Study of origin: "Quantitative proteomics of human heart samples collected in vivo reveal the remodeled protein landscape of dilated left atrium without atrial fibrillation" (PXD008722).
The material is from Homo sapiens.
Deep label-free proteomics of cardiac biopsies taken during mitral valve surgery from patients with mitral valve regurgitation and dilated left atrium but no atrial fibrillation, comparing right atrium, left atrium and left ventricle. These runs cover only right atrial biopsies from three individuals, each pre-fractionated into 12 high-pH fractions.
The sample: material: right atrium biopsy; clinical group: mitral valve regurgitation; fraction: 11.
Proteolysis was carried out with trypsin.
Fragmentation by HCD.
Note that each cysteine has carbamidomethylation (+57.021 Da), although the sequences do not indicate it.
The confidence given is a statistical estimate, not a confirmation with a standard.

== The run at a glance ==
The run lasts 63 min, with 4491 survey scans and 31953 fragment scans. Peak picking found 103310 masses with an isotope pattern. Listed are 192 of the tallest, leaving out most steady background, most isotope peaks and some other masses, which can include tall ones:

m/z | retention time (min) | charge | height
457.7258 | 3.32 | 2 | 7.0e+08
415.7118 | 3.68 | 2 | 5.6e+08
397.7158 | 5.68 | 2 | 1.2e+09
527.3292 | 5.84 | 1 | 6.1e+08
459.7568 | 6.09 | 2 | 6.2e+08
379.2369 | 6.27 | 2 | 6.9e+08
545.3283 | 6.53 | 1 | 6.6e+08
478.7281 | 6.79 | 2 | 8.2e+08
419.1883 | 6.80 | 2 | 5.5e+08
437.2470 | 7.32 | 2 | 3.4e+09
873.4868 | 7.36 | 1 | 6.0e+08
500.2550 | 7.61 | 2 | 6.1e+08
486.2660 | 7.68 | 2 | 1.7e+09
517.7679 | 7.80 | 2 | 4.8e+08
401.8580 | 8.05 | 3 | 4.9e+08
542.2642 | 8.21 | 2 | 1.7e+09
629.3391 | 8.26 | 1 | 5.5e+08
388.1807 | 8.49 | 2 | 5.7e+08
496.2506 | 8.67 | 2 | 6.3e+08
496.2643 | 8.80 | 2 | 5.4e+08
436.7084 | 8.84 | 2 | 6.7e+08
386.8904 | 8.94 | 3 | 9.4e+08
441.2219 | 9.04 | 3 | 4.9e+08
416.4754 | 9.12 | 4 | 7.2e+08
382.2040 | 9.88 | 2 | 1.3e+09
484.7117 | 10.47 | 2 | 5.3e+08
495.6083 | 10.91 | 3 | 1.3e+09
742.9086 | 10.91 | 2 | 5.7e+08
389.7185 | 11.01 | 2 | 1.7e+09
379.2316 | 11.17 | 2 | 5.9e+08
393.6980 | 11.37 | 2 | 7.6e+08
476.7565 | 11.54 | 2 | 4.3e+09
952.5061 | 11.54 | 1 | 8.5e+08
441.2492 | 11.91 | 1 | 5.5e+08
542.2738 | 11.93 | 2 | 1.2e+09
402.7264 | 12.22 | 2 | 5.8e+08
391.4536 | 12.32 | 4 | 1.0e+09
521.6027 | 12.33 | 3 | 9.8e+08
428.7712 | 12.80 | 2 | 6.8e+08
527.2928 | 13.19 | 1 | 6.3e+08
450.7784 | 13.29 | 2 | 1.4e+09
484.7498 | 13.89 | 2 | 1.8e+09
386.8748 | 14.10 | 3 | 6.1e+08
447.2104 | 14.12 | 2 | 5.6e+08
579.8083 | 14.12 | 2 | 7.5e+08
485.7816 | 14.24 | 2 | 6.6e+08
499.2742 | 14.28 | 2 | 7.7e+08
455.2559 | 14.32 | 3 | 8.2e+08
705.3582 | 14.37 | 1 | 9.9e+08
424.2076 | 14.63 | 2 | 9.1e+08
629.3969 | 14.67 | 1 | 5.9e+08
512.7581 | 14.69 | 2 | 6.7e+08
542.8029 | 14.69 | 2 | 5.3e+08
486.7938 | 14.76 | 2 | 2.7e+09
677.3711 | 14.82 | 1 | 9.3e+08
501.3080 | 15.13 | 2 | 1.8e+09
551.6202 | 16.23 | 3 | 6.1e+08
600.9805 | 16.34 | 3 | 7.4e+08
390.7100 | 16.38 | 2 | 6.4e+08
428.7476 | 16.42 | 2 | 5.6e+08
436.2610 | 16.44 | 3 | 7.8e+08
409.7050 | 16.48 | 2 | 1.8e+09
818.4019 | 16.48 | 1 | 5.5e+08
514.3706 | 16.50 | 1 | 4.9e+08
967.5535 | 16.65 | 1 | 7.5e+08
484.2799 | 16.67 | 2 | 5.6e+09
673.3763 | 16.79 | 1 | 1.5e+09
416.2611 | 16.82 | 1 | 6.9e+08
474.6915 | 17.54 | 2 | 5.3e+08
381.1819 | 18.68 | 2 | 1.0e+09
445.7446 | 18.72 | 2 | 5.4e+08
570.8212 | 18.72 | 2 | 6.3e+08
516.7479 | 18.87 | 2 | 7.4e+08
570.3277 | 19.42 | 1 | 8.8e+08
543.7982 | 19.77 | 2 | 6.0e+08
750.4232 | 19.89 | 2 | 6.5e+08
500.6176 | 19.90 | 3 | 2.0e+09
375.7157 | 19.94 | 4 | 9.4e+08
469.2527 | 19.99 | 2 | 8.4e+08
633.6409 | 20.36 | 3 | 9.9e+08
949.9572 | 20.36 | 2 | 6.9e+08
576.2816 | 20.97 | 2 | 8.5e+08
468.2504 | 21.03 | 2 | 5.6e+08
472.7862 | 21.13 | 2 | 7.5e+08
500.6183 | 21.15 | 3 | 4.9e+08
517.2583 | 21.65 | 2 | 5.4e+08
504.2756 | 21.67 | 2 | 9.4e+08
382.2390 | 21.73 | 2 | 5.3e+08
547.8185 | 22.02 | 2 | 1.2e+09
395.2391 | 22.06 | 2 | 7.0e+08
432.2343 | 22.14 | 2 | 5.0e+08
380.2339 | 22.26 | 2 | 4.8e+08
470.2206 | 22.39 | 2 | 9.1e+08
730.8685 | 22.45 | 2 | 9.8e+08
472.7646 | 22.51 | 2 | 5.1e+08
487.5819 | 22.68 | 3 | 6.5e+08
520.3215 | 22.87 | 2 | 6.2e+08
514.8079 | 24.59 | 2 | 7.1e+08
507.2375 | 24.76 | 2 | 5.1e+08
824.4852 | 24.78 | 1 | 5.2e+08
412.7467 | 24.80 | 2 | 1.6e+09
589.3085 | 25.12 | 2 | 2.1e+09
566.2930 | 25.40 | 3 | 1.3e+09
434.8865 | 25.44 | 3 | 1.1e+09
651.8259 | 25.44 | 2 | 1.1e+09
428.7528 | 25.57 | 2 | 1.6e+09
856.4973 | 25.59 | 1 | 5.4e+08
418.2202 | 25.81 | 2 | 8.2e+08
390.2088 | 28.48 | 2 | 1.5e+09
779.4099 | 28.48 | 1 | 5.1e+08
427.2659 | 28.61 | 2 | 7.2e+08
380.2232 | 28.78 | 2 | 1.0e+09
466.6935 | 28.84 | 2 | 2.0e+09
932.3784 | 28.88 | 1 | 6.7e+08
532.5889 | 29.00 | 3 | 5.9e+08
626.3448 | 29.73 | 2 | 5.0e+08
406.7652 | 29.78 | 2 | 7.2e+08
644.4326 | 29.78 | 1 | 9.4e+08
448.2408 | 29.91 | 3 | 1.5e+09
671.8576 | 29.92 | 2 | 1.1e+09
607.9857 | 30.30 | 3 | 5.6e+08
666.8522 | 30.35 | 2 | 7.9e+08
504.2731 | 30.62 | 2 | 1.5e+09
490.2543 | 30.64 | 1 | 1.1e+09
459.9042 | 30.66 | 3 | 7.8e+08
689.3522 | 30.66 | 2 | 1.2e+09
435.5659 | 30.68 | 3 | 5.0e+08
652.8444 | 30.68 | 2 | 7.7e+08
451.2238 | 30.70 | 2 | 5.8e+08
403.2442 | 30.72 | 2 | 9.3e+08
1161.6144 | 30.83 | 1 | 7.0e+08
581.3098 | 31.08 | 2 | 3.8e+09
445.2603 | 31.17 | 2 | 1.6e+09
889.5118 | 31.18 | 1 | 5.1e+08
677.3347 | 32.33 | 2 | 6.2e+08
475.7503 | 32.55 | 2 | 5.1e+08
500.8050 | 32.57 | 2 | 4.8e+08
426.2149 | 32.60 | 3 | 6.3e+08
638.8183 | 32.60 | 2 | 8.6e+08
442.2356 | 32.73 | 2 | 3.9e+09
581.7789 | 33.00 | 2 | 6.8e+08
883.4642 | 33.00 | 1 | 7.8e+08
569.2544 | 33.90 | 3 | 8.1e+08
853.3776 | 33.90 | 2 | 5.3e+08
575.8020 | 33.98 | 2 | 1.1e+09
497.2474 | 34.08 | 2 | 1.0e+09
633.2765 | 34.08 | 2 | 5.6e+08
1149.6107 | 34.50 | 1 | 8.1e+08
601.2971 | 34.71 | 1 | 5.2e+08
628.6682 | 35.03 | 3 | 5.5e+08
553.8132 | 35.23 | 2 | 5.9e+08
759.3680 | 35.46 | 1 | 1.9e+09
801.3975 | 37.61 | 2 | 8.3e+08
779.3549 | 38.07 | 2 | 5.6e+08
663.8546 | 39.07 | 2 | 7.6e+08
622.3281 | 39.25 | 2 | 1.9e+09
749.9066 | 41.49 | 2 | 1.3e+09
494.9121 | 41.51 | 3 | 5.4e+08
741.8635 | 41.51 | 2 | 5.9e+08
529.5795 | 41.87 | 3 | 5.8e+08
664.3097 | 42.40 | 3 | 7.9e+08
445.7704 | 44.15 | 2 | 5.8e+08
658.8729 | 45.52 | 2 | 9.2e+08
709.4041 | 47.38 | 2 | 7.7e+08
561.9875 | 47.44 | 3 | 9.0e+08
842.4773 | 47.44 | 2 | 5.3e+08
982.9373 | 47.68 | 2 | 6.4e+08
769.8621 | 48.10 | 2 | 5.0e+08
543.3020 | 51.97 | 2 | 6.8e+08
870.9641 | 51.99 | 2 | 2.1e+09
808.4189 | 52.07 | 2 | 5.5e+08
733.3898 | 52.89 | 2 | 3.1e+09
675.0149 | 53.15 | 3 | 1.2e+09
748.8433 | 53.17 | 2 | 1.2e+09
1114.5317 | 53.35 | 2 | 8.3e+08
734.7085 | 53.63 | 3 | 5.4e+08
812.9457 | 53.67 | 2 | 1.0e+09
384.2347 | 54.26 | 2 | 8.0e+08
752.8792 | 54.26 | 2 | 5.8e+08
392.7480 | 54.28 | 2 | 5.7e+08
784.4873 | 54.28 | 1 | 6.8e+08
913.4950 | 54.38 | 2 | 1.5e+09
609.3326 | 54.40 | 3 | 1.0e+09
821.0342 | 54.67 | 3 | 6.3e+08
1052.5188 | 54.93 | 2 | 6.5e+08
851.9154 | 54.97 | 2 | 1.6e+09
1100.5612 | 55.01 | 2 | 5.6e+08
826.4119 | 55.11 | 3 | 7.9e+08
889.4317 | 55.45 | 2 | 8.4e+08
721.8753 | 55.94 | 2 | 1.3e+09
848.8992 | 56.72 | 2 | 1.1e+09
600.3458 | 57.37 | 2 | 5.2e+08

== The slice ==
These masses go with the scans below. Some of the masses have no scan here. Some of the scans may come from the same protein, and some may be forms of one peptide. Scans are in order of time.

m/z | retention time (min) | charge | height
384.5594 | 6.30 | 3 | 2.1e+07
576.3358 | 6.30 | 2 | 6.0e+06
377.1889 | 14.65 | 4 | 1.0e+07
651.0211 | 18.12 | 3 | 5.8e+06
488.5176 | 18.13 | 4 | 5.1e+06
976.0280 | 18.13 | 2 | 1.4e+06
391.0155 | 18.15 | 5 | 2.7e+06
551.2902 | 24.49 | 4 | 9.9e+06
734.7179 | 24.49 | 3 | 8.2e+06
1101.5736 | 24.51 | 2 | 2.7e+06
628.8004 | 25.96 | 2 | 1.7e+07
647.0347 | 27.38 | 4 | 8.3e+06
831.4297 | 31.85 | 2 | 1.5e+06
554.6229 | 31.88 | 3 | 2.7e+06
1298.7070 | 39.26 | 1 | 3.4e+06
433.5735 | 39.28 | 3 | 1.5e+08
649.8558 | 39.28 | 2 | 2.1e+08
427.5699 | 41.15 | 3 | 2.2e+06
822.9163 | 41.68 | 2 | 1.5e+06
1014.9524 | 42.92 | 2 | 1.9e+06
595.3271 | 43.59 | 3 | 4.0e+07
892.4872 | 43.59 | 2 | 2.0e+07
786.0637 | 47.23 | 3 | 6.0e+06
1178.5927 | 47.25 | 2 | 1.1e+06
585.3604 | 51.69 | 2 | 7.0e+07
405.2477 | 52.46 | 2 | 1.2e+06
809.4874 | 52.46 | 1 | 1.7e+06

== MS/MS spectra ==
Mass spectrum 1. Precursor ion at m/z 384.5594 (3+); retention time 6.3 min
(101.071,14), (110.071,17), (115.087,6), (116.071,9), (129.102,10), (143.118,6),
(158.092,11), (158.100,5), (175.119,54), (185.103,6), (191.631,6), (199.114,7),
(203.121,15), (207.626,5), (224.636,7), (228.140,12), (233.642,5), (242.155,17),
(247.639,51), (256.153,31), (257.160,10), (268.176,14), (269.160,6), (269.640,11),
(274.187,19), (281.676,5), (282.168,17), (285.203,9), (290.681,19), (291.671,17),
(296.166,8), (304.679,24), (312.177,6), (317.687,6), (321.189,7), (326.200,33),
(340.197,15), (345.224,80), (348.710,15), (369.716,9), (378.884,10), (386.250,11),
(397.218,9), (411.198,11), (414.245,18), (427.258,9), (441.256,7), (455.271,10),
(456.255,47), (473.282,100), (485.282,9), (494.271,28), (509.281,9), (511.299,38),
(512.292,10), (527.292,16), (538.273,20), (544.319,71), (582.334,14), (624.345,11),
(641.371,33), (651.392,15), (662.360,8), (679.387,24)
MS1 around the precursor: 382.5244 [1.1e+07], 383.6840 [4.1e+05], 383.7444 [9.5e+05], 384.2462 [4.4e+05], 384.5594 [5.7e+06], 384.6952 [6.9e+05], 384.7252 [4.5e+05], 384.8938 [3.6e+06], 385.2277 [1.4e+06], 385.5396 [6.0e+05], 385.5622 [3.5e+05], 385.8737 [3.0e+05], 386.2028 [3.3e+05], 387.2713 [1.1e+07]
What each peak is:
175.119 → y1
274.187 → y2
345.224 → y3
473.282 → y4
544.319 → y5
641.371 → y6
321.189 → y6++
369.716 → y7++
512.292 → y9++
285.203 → b2
414.245 → b3
207.626 → b3++
511.299 → b4
256.153 → b4++
304.679 → b5++
679.387 → b6
340.197 → b6++
158.092 → y1-NH3
257.160 → y2-NH3
455.271 → y4-H2O
456.255 → y4-NH3
527.292 → y5-NH3
624.345 → y6-NH3
268.176 → b2-NH3
397.218 → b3-NH3
199.114 → b3-NH3++
494.271 → b4-NH3
247.639 → b4-NH3++
296.166 → b5-NH3++
662.360 → b6-NH3
386.250 → a3
651.392 → a6
378.884 → parent-NH3+++
101.071 → Imm-Q
Possible peptides:
- KREPPAQAVR, probability 99%

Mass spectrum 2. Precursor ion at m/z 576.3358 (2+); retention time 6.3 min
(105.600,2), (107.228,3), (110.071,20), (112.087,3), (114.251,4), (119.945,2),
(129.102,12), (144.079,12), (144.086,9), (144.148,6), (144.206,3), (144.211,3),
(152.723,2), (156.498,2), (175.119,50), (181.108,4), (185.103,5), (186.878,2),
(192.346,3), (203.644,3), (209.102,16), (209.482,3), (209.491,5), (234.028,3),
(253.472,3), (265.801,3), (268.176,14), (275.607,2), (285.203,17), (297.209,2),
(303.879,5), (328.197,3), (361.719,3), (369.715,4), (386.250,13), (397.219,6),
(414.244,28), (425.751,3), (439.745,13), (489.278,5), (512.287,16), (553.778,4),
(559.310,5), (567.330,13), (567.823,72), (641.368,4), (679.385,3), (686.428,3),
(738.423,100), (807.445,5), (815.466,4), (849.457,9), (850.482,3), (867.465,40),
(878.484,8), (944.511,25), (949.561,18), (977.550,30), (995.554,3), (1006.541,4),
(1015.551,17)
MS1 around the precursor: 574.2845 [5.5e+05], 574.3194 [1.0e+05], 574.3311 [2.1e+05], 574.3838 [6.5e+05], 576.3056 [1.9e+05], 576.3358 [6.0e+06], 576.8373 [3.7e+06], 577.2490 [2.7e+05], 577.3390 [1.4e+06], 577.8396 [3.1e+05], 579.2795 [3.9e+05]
The same neutral mass as scan 1, at another charge and at about the same time. Shared peaks include that scan's b2, b3, b6, y1, y6, y7++ and y9++.
What each peak is:
175.119 → y1
641.368 → y6
738.423 → y7
369.715 → y7++
867.465 → y8
512.287 → y9++
285.203 → b2
414.244 → b3
679.385 → b6
807.445 → b7
878.484 → b8
439.745 → b8++
977.550 → b9
489.278 → b9++
328.197 → y3-NH3
849.457 → y8-H2O
1006.541 → y9-NH3
268.176 → b2-NH3
397.219 → b3-NH3
386.250 → a3
850.482 → a8
949.561 → a9
567.330 → parent-H2O++
567.823 → parent-NH3++
112.087 → Imm-R-NH3
Possible peptides:
- KREPPAQAVR, probability 99%

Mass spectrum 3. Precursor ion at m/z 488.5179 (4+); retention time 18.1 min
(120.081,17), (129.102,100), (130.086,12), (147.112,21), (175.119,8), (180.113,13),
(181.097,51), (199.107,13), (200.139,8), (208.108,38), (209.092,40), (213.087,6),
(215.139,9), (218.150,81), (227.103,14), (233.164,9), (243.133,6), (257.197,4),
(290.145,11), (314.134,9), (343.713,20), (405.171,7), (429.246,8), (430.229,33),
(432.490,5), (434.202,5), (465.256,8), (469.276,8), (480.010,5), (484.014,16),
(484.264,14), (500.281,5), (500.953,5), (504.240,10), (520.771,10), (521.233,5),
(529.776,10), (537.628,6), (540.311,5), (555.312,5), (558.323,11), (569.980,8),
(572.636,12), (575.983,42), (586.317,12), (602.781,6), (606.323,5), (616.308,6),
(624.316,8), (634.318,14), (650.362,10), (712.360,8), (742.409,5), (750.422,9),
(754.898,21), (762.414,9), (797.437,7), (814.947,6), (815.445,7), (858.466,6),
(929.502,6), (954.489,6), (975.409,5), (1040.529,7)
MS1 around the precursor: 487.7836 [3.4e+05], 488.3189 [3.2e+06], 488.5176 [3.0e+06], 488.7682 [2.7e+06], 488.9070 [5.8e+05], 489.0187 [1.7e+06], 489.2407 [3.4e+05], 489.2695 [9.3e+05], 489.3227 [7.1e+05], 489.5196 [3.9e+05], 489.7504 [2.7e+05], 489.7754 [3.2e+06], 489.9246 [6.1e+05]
What each peak is:
147.112 → y1
218.150 → y2
430.229 → y4
558.323 → y5
343.713 → y6++
858.466 → y8
929.502 → y9
465.256 → y9++
529.776 → y10++
586.317 → y11++
650.362 → y12++
750.422 → y14++
814.947 → y15++
575.983 → y16+++
129.102 → y1-H2O
130.086 → y1-NH3
200.139 → y2-H2O
540.311 → y5-H2O
1040.529 → y10-H2O
520.771 → y10-H2O++
208.108 → b2-H2O
209.092 → b2-NH3
434.202 → b4-H2O
521.233 → b5-H2O
634.318 → b6-H2O
762.414 → b7-H2O
624.316 → b12-H2O++
484.014 → parent-H2O++++
484.264 → parent-NH3++++
199.107 → internal-PE-CO
213.087 → internal-PD
215.139 → internal-LE-CO
227.103 → internal-PE
243.133 → internal-LE
257.197 → internal-KK
314.134 → internal-PES
429.246 → internal-GDKK
469.276 → internal-DKKP
555.312 → internal-PESLK
815.445 → y15++ M+1
Possible peptides:
- QPPESLKLEAGDKKPDAK, probability 99%

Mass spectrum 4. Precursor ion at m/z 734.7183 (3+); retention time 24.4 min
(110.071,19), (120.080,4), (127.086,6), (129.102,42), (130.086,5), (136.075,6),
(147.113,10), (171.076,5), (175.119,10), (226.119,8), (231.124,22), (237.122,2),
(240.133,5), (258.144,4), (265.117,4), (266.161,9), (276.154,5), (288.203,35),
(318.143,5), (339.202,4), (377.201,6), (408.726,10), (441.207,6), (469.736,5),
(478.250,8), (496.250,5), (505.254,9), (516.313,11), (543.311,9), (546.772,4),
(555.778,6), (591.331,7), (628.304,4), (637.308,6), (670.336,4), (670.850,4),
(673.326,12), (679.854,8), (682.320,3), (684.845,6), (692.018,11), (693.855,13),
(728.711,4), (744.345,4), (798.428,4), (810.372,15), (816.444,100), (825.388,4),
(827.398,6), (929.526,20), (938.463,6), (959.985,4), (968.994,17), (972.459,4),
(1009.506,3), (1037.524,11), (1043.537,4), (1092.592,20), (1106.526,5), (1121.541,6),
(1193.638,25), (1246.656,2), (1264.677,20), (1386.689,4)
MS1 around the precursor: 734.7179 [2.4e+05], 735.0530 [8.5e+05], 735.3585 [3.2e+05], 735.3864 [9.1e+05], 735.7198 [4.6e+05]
What each peak is:
147.113 → y1
276.154 → y2
377.201 → y3
478.250 → y4
591.331 → y5
816.444 → y7
408.726 → y7++
929.526 → y8
1092.592 → y9
1193.638 → y10
1264.677 → y11
968.994 → y17++
1037.524 → y18++
692.018 → y18+++
266.161 → b2
682.320 → b6
810.372 → b7
938.463 → b8
469.736 → b8++
1009.506 → b9
505.254 → b9++
555.778 → b10++
637.308 → b11++
1386.689 → b12
693.855 → b12++
129.102 → y1-H2O
130.086 → y1-NH3
258.144 → y2-H2O
798.428 → y7-H2O
1246.656 → y11-H2O
959.985 → y17-H2O++
496.250 → b9-H2O++
546.772 → b10-H2O++
628.304 → b11-H2O++
684.845 → b12-H2O++
728.711 → parent-H2O+++
226.119 → internal-PQ
237.122 → internal-TY-CO
265.117 → internal-TY
339.202 → internal-LPQ
670.336 → internal-PQLTTE
110.071 → Imm-H
136.075 → Imm-Y
Possible peptides:
- KHGTEEQKATYLPQLTTEK, probability 99%

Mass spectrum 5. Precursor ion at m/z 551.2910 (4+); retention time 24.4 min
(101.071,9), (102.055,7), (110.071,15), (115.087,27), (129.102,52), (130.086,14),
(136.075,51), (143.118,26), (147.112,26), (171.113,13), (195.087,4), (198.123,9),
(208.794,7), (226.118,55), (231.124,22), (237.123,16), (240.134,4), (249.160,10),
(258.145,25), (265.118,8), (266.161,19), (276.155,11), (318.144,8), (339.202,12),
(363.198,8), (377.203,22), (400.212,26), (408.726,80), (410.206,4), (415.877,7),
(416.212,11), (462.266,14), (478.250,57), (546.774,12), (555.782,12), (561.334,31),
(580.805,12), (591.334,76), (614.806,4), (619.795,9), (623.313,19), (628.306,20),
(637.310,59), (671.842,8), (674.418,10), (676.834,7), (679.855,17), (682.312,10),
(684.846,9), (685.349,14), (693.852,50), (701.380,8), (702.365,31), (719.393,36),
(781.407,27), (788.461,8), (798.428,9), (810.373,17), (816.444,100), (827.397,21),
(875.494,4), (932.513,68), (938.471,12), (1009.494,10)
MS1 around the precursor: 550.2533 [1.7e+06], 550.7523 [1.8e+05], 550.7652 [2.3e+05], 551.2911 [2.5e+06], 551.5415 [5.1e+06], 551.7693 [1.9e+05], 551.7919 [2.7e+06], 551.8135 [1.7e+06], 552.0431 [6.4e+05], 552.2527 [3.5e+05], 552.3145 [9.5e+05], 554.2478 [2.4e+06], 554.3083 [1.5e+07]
Same neutral mass as scan 4, at another charge and at about the same time. The peaks in common include that scan's b12++, y1, y2, y3, y4, y5, y7 and y7++.
What each peak is:
147.112 → y1
276.155 → y2
377.203 → y3
478.250 → y4
591.334 → y5
719.393 → y6
816.444 → y7
408.726 → y7++
266.161 → b2
682.312 → b6
810.373 → b7
938.471 → b8
555.782 → b10++
637.310 → b11++
693.852 → b12++
129.102 → y1-H2O
130.086 → y1-NH3
258.145 → y2-H2O
701.380 → y6-H2O
702.365 → y6-NH3
798.428 → y7-H2O
400.212 → y7-NH3++
546.774 → b10-H2O++
628.306 → b11-H2O++
684.846 → b12-H2O++
195.087 → internal-HG
198.123 → internal-PQ-CO
226.118 → internal-PQ
237.123 → internal-TY-CO
265.118 → internal-TY
339.202 → internal-LPQ
101.071 → Imm-Q
102.055 → Imm-E
110.071 → Imm-H
136.075 → Imm-Y
685.349 → b12-H2O++ M+1
Possible peptides:
- KHGTEEQKATYLPQLTTEK, probability 99%

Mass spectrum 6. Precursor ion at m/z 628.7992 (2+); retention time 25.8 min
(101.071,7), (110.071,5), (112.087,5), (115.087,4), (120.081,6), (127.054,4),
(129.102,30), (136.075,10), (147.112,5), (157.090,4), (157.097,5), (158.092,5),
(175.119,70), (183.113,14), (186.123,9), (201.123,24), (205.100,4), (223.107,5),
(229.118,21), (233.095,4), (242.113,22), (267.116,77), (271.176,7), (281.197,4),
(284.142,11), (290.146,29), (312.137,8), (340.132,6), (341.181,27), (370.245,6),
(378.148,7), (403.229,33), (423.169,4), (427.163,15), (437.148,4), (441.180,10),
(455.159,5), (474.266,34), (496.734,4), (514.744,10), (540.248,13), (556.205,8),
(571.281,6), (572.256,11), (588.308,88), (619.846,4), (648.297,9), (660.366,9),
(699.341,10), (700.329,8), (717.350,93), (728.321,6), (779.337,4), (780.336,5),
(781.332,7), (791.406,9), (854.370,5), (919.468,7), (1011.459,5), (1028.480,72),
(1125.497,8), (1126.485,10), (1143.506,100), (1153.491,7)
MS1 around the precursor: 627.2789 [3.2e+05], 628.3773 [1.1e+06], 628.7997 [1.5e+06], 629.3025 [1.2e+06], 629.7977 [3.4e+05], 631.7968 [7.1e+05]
What each peak is: nothing assigned
Possible peptides: no peptide assigned

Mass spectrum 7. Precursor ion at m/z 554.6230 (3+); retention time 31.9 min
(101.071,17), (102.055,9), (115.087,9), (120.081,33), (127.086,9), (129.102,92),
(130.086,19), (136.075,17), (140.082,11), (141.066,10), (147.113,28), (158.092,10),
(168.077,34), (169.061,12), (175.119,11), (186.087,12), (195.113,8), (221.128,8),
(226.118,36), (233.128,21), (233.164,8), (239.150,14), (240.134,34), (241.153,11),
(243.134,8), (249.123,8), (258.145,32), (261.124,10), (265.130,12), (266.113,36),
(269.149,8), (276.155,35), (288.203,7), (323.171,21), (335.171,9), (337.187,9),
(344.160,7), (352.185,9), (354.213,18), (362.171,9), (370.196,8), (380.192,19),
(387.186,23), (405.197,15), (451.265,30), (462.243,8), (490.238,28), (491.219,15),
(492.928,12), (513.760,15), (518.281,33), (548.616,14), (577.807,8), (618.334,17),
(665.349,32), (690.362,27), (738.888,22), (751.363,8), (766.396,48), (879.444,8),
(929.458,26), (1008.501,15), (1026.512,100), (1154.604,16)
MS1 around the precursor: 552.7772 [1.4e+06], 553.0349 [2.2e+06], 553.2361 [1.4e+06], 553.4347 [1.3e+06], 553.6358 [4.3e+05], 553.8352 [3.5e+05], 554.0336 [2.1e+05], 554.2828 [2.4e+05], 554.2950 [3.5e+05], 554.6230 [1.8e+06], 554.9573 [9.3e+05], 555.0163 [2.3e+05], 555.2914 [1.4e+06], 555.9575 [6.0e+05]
What each peak is:
147.113 → y1
276.155 → y2
405.197 → y3
518.281 → y4
665.349 → y5
766.396 → y6
929.458 → y7
1026.512 → y8
513.760 → y8++
1154.604 → y9
577.807 → y9++
690.362 → y11++
738.888 → y12++
492.928 → y12+++
186.087 → b2
380.192 → b4
129.102 → y1-H2O
130.086 → y1-NH3
258.145 → y2-H2O
387.186 → y3-H2O
1008.501 → y8-H2O
168.077 → b2-H2O
169.061 → b2-NH3
265.130 → b3-H2O
266.113 → b3-NH3
490.238 → b5-H2O
491.219 → b5-NH3
618.334 → b6-H2O
101.071 → a1
158.092 → a2
548.616 → parent-H2O+++
195.113 → internal-PP
221.128 → internal-TF-CO
226.118 → internal-PQ
233.128 → internal-PY-CO
243.134 → internal-LE
249.123 → internal-TF
261.124 → internal-PY
323.171 → internal-PPQ
344.160 → internal-PYT-H2O
354.213 → internal-PQK
362.171 → internal-PYT
451.265 → internal-PPQK
751.363 → internal-PYTFLE
102.055 → Imm-E
120.081 → Imm-F
136.075 → Imm-Y
Possible peptides:
- QGPPQKPYTFLEEK, probability 99%

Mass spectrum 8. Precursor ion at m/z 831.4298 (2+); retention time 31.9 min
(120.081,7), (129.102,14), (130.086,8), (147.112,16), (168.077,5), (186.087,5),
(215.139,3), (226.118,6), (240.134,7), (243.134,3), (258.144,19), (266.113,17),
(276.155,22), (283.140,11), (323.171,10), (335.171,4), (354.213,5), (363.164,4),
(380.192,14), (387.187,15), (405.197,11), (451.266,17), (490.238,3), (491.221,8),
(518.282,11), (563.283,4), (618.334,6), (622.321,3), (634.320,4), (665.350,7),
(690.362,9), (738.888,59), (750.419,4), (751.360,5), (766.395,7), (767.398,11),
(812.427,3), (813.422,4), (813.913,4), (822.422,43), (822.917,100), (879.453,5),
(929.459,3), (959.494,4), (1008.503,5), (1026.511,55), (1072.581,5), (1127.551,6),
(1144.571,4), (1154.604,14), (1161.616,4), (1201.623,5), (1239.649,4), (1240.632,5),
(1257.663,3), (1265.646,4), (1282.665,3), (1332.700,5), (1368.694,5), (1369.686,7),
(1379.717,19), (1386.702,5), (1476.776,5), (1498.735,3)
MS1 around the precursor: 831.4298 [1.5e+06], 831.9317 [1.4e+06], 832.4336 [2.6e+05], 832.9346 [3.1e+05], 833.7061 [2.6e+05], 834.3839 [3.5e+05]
The same neutral mass as scan 7, at another charge and at about the same time. Recurring here: that scan's y4, y5, y6, y7, y8, y9, y11++ and y12++.
What each peak is:
147.112 → y1
276.155 → y2
405.197 → y3
518.282 → y4
665.350 → y5
766.395 → y6
929.459 → y7
1026.511 → y8
1154.604 → y9
1282.665 → y10
1379.717 → y11
690.362 → y11++
1476.776 → y12
738.888 → y12++
767.398 → y13++
186.087 → b2
283.140 → b3
380.192 → b4
1144.571 → b10
1257.663 → b11
1386.702 → b12
129.102 → y1-H2O
130.086 → y1-NH3
258.144 → y2-H2O
387.187 → y3-H2O
1008.503 → y8-H2O
1265.646 → y10-NH3
168.077 → b2-H2O
266.113 → b3-NH3
363.164 → b4-NH3
490.238 → b5-H2O
491.221 → b5-NH3
618.334 → b6-H2O
1127.551 → b10-NH3
1239.649 → b11-H2O
1240.632 → b11-NH3
1368.694 → b12-H2O
1369.686 → b12-NH3
822.422 → parent-H2O++
822.917 → parent-NH3++
215.139 → internal-LE-CO
226.118 → internal-PQ
243.134 → internal-LE
323.171 → internal-PPQ
354.213 → internal-PQK
451.266 → internal-PPQK
622.321 → internal-PYTFL
751.360 → internal-PYTFLE
120.081 → Imm-F
Possible peptides:
- QGPPQKPYTFLEEK, probability 99%

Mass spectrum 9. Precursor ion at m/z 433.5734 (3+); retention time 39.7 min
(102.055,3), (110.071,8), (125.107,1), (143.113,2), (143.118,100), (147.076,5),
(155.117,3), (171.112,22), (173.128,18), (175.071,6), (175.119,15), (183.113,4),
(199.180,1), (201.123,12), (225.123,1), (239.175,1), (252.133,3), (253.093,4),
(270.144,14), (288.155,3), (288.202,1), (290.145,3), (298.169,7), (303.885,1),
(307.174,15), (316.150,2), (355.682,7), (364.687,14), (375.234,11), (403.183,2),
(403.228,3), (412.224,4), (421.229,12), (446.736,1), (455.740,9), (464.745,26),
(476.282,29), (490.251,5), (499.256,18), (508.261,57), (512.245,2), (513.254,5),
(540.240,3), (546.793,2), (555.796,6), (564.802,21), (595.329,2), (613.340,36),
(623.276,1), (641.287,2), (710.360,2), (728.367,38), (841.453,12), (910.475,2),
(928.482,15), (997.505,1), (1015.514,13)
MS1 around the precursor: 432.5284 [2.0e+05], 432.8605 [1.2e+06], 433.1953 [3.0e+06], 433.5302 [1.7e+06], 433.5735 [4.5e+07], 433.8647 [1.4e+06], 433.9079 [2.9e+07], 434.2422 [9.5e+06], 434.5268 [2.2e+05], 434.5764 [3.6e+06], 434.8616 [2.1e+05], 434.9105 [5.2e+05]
What each peak is:
175.119 → y1
288.202 → y2
375.234 → y3
476.282 → y4
613.340 → y5
307.174 → y5++
728.367 → y6
364.687 → y6++
841.453 → y7
421.229 → y7++
928.482 → y8
464.745 → y8++
1015.514 → y9
508.261 → y9++
564.802 → y10++
171.112 → b2
595.329 → y5-H2O
298.169 → y5-H2O++
710.360 → y6-H2O
355.682 → y6-H2O++
910.475 → y8-H2O
455.740 → y8-H2O++
997.505 → y9-H2O
499.256 → y9-H2O++
555.796 → y10-H2O++
143.118 → a2
147.076 → internal-SS-CO
173.128 → internal-LS-CO
175.071 → internal-SS
183.113 → internal-LS-H2O
201.123 → internal-LS
253.093 → internal-DH
270.144 → internal-LSS-H2O
288.155 → internal-LSS
316.150 → internal-SLD
403.183 → internal-SSLD
110.071 → Imm-H
Possible peptides:
- GLLSSLDHTSIR, probability 99%

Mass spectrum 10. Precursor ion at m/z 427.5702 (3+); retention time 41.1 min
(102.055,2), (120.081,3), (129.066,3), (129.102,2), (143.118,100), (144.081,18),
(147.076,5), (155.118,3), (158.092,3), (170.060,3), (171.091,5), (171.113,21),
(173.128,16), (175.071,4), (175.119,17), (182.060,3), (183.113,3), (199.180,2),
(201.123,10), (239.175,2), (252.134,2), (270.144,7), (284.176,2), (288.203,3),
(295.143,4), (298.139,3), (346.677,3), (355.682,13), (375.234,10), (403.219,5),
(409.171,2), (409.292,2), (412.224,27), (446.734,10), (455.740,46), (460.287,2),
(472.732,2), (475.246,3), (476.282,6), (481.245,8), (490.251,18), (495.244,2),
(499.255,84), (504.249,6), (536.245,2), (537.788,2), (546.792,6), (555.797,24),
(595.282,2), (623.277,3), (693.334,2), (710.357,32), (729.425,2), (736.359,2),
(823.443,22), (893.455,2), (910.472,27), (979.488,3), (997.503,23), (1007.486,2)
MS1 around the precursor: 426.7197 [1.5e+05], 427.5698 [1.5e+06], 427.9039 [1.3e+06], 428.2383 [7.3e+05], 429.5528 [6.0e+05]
What each peak is: nothing assigned
Possible peptides: unknown

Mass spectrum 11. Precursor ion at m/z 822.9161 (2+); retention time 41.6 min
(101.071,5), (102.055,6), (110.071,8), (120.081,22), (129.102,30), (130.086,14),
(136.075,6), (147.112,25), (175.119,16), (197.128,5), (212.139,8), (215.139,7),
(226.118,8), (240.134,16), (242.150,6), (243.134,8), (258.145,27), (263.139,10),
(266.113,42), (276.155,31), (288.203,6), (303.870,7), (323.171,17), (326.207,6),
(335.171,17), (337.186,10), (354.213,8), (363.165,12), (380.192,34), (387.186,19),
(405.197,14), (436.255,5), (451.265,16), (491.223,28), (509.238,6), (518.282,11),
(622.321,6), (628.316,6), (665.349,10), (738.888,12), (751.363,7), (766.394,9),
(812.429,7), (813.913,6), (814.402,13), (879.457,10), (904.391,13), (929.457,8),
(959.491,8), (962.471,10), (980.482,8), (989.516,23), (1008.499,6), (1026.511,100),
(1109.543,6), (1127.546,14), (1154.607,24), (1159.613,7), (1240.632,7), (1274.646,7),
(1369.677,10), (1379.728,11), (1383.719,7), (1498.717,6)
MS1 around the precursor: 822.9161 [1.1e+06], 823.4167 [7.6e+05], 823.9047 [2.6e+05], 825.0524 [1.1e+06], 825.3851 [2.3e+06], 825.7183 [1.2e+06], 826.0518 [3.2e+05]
Relative to scan 8, this peptide measures about 17.03 Da lighter. Recurring here: that scan's y4, y5, y6, y7, y8, y9, y11 and y12++. Moved by the same mass: that scan's b3 to 266.113, b4 to 363.165, b10 to 1127.546, b11 to 1240.632, b12 to 1369.677.
What each peak is:
147.112 → y1
276.155 → y2
405.197 → y3
518.282 → y4
665.349 → y5
766.394 → y6
929.457 → y7
1026.511 → y8
1154.607 → y9
1379.728 → y11
738.888 → y12++
266.113 → b3
363.165 → b4
491.223 → b5
980.482 → b9
1127.546 → b10
1240.632 → b11
1369.677 → b12
1498.717 → b13
129.102 → y1-H2O
130.086 → y1-NH3
258.145 → y2-H2O
387.186 → y3-H2O
1008.499 → y8-H2O
962.471 → b9-H2O
1109.543 → b10-H2O
335.171 → a4
813.913 → parent-H2O++
814.402 → parent-NH3++
215.139 → internal-LE-CO
226.118 → internal-PQ
243.134 → internal-LE
323.171 → internal-PPQ
354.213 → internal-PQK
380.192 → internal-GPPQ
451.265 → internal-PPQK
509.238 → internal-PYTF
622.321 → internal-PYTFL
751.363 → internal-PYTFLE
101.071 → Imm-Q
102.055 → Imm-E
120.081 → Imm-F
136.075 → Imm-Y
Possible peptides:
- (pyro)-QGPPQKPYTFLEEK, probability 99%

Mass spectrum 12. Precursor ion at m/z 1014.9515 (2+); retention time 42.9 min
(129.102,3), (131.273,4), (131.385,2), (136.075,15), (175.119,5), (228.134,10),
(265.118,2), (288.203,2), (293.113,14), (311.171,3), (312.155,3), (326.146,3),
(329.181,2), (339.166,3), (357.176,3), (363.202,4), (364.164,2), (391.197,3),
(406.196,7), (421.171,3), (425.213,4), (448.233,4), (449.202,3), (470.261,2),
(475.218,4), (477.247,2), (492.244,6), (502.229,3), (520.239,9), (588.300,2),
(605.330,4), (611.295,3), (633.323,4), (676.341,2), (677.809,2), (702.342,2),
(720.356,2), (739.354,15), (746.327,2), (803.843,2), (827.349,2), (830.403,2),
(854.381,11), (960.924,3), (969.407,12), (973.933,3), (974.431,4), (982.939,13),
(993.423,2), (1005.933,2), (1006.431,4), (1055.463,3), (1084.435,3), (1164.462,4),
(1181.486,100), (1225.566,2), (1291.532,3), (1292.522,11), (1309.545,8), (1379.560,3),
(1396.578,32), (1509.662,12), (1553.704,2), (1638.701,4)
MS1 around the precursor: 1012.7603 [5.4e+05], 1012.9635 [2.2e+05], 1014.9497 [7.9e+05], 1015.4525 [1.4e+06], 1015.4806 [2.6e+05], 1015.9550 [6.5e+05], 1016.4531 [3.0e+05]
What each peak is:
175.119 → y1
288.203 → y2
448.233 → y3
611.295 → y4
739.354 → y5
854.381 → y6
969.407 → y7
1084.435 → y8
1181.486 → y9
1309.545 → y10
1396.578 → y11
1509.662 → y12
1638.701 → y13
228.134 → b3
391.197 → b4
520.239 → b5
633.323 → b6
720.356 → b7
1164.462 → y9-NH3
1291.532 → y10-H2O
1292.522 → y10-NH3
1379.560 → y11-NH3
746.327 → y12-H2O++
502.229 → b5-H2O
702.342 → b7-H2O
830.403 → b8-H2O
363.202 → a4
492.244 → a5
605.330 → a6
1006.431 → parent-NH3++
265.118 → internal-YE-CO
293.113 → internal-YE
311.171 → internal-LSQ-H2O
329.181 → internal-LSQ
406.196 → internal-YEL
449.202 → internal-GVYE
136.075 → Imm-Y
Possible peptides:
- AGVYELSQPDDDQYCLR, probability 99%

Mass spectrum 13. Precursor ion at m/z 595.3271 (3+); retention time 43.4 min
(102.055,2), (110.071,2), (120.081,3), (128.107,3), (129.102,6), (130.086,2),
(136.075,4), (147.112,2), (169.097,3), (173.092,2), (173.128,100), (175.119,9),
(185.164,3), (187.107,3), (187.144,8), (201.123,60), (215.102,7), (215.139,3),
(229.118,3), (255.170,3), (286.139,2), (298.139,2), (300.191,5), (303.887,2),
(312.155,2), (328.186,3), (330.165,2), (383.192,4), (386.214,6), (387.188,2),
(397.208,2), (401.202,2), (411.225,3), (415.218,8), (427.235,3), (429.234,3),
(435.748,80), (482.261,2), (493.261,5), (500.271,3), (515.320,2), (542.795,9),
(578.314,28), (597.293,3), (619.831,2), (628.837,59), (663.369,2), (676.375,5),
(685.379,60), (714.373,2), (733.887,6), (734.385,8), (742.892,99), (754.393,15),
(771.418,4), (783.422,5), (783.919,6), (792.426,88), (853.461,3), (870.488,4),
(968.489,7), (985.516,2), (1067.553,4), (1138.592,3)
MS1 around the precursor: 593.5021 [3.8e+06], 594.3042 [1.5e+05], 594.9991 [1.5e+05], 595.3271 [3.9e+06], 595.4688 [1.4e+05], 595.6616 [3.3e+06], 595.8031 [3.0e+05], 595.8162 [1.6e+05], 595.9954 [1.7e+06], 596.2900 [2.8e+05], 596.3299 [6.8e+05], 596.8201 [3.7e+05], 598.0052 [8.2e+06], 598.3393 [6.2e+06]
What each peak is:
175.119 → y1
771.418 → y6
386.214 → y6++
870.488 → y7
435.748 → y7++
985.516 → y8
493.261 → y8++
542.795 → y9++
578.314 → y10++
628.837 → y11++
685.379 → y12++
742.892 → y13++
792.426 → y14++
201.123 → b2
300.191 → b3
415.218 → b4
754.393 → y6-NH3
853.461 → y7-NH3
427.235 → y7-NH3++
968.489 → y8-NH3
1067.553 → y9-NH3
1138.592 → y10-NH3
619.831 → y11-H2O++
676.375 → y12-H2O++
733.887 → y13-H2O++
734.385 → y13-NH3++
783.422 → y14-H2O++
783.919 → y14-NH3++
397.208 → b4-H2O
173.128 → a2
173.092 → internal-TA
187.107 → internal-VD-CO
187.144 → internal-LT-CO
215.102 → internal-VD
215.139 → internal-LT
229.118 → internal-DL
286.139 → internal-AVD
312.155 → internal-DVP
328.186 → internal-LVD
330.165 → internal-DLT
387.188 → internal-TAVD
401.202 → internal-DLTA
411.225 → internal-VDVP
429.234 → internal-VDLT
Possible peptides:
- SLVDLTAVDVPTRQNR, probability 99%

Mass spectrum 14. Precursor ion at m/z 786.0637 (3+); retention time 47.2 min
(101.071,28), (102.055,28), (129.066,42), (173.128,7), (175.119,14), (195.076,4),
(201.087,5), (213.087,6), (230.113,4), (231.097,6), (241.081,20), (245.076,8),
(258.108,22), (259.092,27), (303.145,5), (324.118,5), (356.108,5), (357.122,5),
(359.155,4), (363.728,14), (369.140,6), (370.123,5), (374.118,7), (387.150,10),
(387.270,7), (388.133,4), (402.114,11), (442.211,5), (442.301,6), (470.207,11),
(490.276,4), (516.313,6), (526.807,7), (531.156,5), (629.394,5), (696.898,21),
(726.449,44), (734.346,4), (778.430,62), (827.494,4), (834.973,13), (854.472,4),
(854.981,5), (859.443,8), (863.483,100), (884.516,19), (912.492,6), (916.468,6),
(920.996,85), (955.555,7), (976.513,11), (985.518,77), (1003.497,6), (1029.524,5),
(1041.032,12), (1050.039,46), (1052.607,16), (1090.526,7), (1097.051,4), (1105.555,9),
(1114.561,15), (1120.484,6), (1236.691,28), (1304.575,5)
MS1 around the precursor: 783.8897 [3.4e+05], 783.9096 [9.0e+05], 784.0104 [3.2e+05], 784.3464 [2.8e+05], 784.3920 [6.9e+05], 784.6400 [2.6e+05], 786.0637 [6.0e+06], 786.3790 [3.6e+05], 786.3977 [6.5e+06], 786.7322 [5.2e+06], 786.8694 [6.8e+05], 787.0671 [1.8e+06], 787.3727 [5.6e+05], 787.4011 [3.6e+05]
What each peak is:
175.119 → y1
387.270 → y3
516.313 → y4
629.394 → y5
726.449 → y6
363.728 → y6++
827.494 → y7
884.516 → y8
955.555 → y9
1052.607 → y10
526.807 → y10++
1236.691 → y12
696.898 → y13++
778.430 → y14++
834.973 → y15++
863.483 → y16++
920.996 → y17++
985.518 → y18++
1050.039 → y19++
1114.561 → y20++
129.066 → b2
258.108 → b3
387.150 → b4
1120.484 → b10
1304.575 → b12
854.472 → y16-H2O++
912.492 → y17-NH3++
976.513 → y18-H2O++
1041.032 → y19-H2O++
1105.555 → y20-H2O++
369.140 → b4-H2O
101.071 → a2
230.113 → a3
359.155 → a4
201.087 → internal-AE
231.097 → internal-EE-CO
241.081 → internal-EE-H2O
245.076 → internal-ED
259.092 → internal-EE
356.108 → internal-EED-H2O
370.123 → internal-EEE-H2O
374.118 → internal-EED
388.133 → internal-EEE
490.276 → internal-GIYR
102.055 → Imm-E
854.981 → y16-H2O++ M+1
Possible peptides:
- GAEEEDGIYRPSPAGTPLELVR, probability 99%

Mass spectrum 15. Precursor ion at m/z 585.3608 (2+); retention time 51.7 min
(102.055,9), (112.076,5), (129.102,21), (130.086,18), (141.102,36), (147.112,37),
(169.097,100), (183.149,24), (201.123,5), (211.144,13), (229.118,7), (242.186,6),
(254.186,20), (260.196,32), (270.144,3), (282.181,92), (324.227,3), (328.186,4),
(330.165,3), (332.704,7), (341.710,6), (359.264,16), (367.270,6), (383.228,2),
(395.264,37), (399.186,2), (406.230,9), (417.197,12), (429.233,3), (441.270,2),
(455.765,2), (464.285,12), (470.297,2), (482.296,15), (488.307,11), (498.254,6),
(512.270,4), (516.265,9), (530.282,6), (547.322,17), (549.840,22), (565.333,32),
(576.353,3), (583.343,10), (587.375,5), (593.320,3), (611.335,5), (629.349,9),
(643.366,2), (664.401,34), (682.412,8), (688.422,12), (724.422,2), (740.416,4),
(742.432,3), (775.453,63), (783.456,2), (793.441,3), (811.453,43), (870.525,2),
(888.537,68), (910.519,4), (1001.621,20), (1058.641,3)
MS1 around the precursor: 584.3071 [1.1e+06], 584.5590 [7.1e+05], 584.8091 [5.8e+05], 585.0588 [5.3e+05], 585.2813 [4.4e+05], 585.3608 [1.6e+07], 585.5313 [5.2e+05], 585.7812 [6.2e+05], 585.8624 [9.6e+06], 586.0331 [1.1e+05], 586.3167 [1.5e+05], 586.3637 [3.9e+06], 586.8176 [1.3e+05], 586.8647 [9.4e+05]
What each peak is: nothing assigned
Possible peptides: not identified

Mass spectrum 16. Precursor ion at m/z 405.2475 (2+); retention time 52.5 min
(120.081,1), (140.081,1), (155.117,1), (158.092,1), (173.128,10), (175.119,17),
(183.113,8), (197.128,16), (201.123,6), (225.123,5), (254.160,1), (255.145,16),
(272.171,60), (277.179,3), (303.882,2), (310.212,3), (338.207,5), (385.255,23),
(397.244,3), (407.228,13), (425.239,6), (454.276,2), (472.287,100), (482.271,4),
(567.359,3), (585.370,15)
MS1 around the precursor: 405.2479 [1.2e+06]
What each peak is:
175.119 → y1
272.171 → y2
385.255 → y3
472.287 → y4
585.370 → y5
225.123 → b2
338.207 → b3
425.239 → b4
158.092 → y1-NH3
254.160 → y2-H2O
255.145 → y2-NH3
454.276 → y4-H2O
567.359 → y5-H2O
407.228 → b4-H2O
197.128 → a2
310.212 → a3
397.244 → a4
173.128 → internal-LS-CO
183.113 → internal-LS-H2O
201.123 → internal-LS
Possible peptides:
- (pyro)-QLLSIPR, probability 99%

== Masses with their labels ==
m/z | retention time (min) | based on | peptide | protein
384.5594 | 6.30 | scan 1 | KREPPAQAVR | SPEG
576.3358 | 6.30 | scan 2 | KREPPAQAVR | SPEG
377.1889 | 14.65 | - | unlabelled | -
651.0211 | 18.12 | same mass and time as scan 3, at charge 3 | QPPESLKLEAGDKKPDAK | NDUFS3
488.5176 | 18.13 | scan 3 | QPPESLKLEAGDKKPDAK | NDUFS3
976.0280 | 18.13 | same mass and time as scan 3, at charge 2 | QPPESLKLEAGDKKPDAK | NDUFS3
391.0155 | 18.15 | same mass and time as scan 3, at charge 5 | QPPESLKLEAGDKKPDAK | NDUFS3
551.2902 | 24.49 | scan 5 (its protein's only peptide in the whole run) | KHGTEEQKATYLPQLTTEK | ACADSB (rests on one peptide)
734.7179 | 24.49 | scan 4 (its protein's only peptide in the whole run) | KHGTEEQKATYLPQLTTEK | ACADSB (rests on one peptide)
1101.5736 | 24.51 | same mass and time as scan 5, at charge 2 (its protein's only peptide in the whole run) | KHGTEEQKATYLPQLTTEK | ACADSB (rests on one peptide)
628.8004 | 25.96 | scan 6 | unlabelled | -
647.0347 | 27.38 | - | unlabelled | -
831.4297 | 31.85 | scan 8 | QGPPQKPYTFLEEK | SPEG
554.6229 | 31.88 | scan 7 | QGPPQKPYTFLEEK | SPEG
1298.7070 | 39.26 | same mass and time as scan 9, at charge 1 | GLLSSLDHTSIR | CYC1
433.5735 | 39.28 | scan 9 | GLLSSLDHTSIR | CYC1
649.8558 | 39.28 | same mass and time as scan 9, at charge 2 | GLLSSLDHTSIR | CYC1
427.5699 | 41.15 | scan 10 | unlabelled | -
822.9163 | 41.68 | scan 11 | (pyro)-QGPPQKPYTFLEEK | SPEG
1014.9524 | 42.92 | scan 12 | AGVYELSQPDDDQYCLR | SPEG
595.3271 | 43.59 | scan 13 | SLVDLTAVDVPTRQNR | NDUFS3
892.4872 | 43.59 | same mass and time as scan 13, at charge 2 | SLVDLTAVDVPTRQNR | NDUFS3
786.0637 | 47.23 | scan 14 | GAEEEDGIYRPSPAGTPLELVR | SPEG
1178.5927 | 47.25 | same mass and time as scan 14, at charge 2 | GAEEEDGIYRPSPAGTPLELVR | SPEG
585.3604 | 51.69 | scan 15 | unlabelled | -
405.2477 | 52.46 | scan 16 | (pyro)-QLLSIPR | SPEG
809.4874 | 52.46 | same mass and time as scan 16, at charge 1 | (pyro)-QLLSIPR | SPEG

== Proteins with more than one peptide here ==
- Scans 1, 2, 7, 8, 11, 12, 14 and 16: 5 peptides of Striated muscle preferentially expressed protein kinase (SPEG, Q15772). These scans cover residues 630-639, 1434-1450, 2365-2386, 2640-2646 and 2959-2972 of its 3267 residues.
- Scans 3 and 13: 2 peptides of NADH dehydrogenase [ubiquinone] iron-sulfur protein 3, mitochondrial (NDUFS3, O75489). These scans cover residues 110-125 and 247-264 of its 264 residues.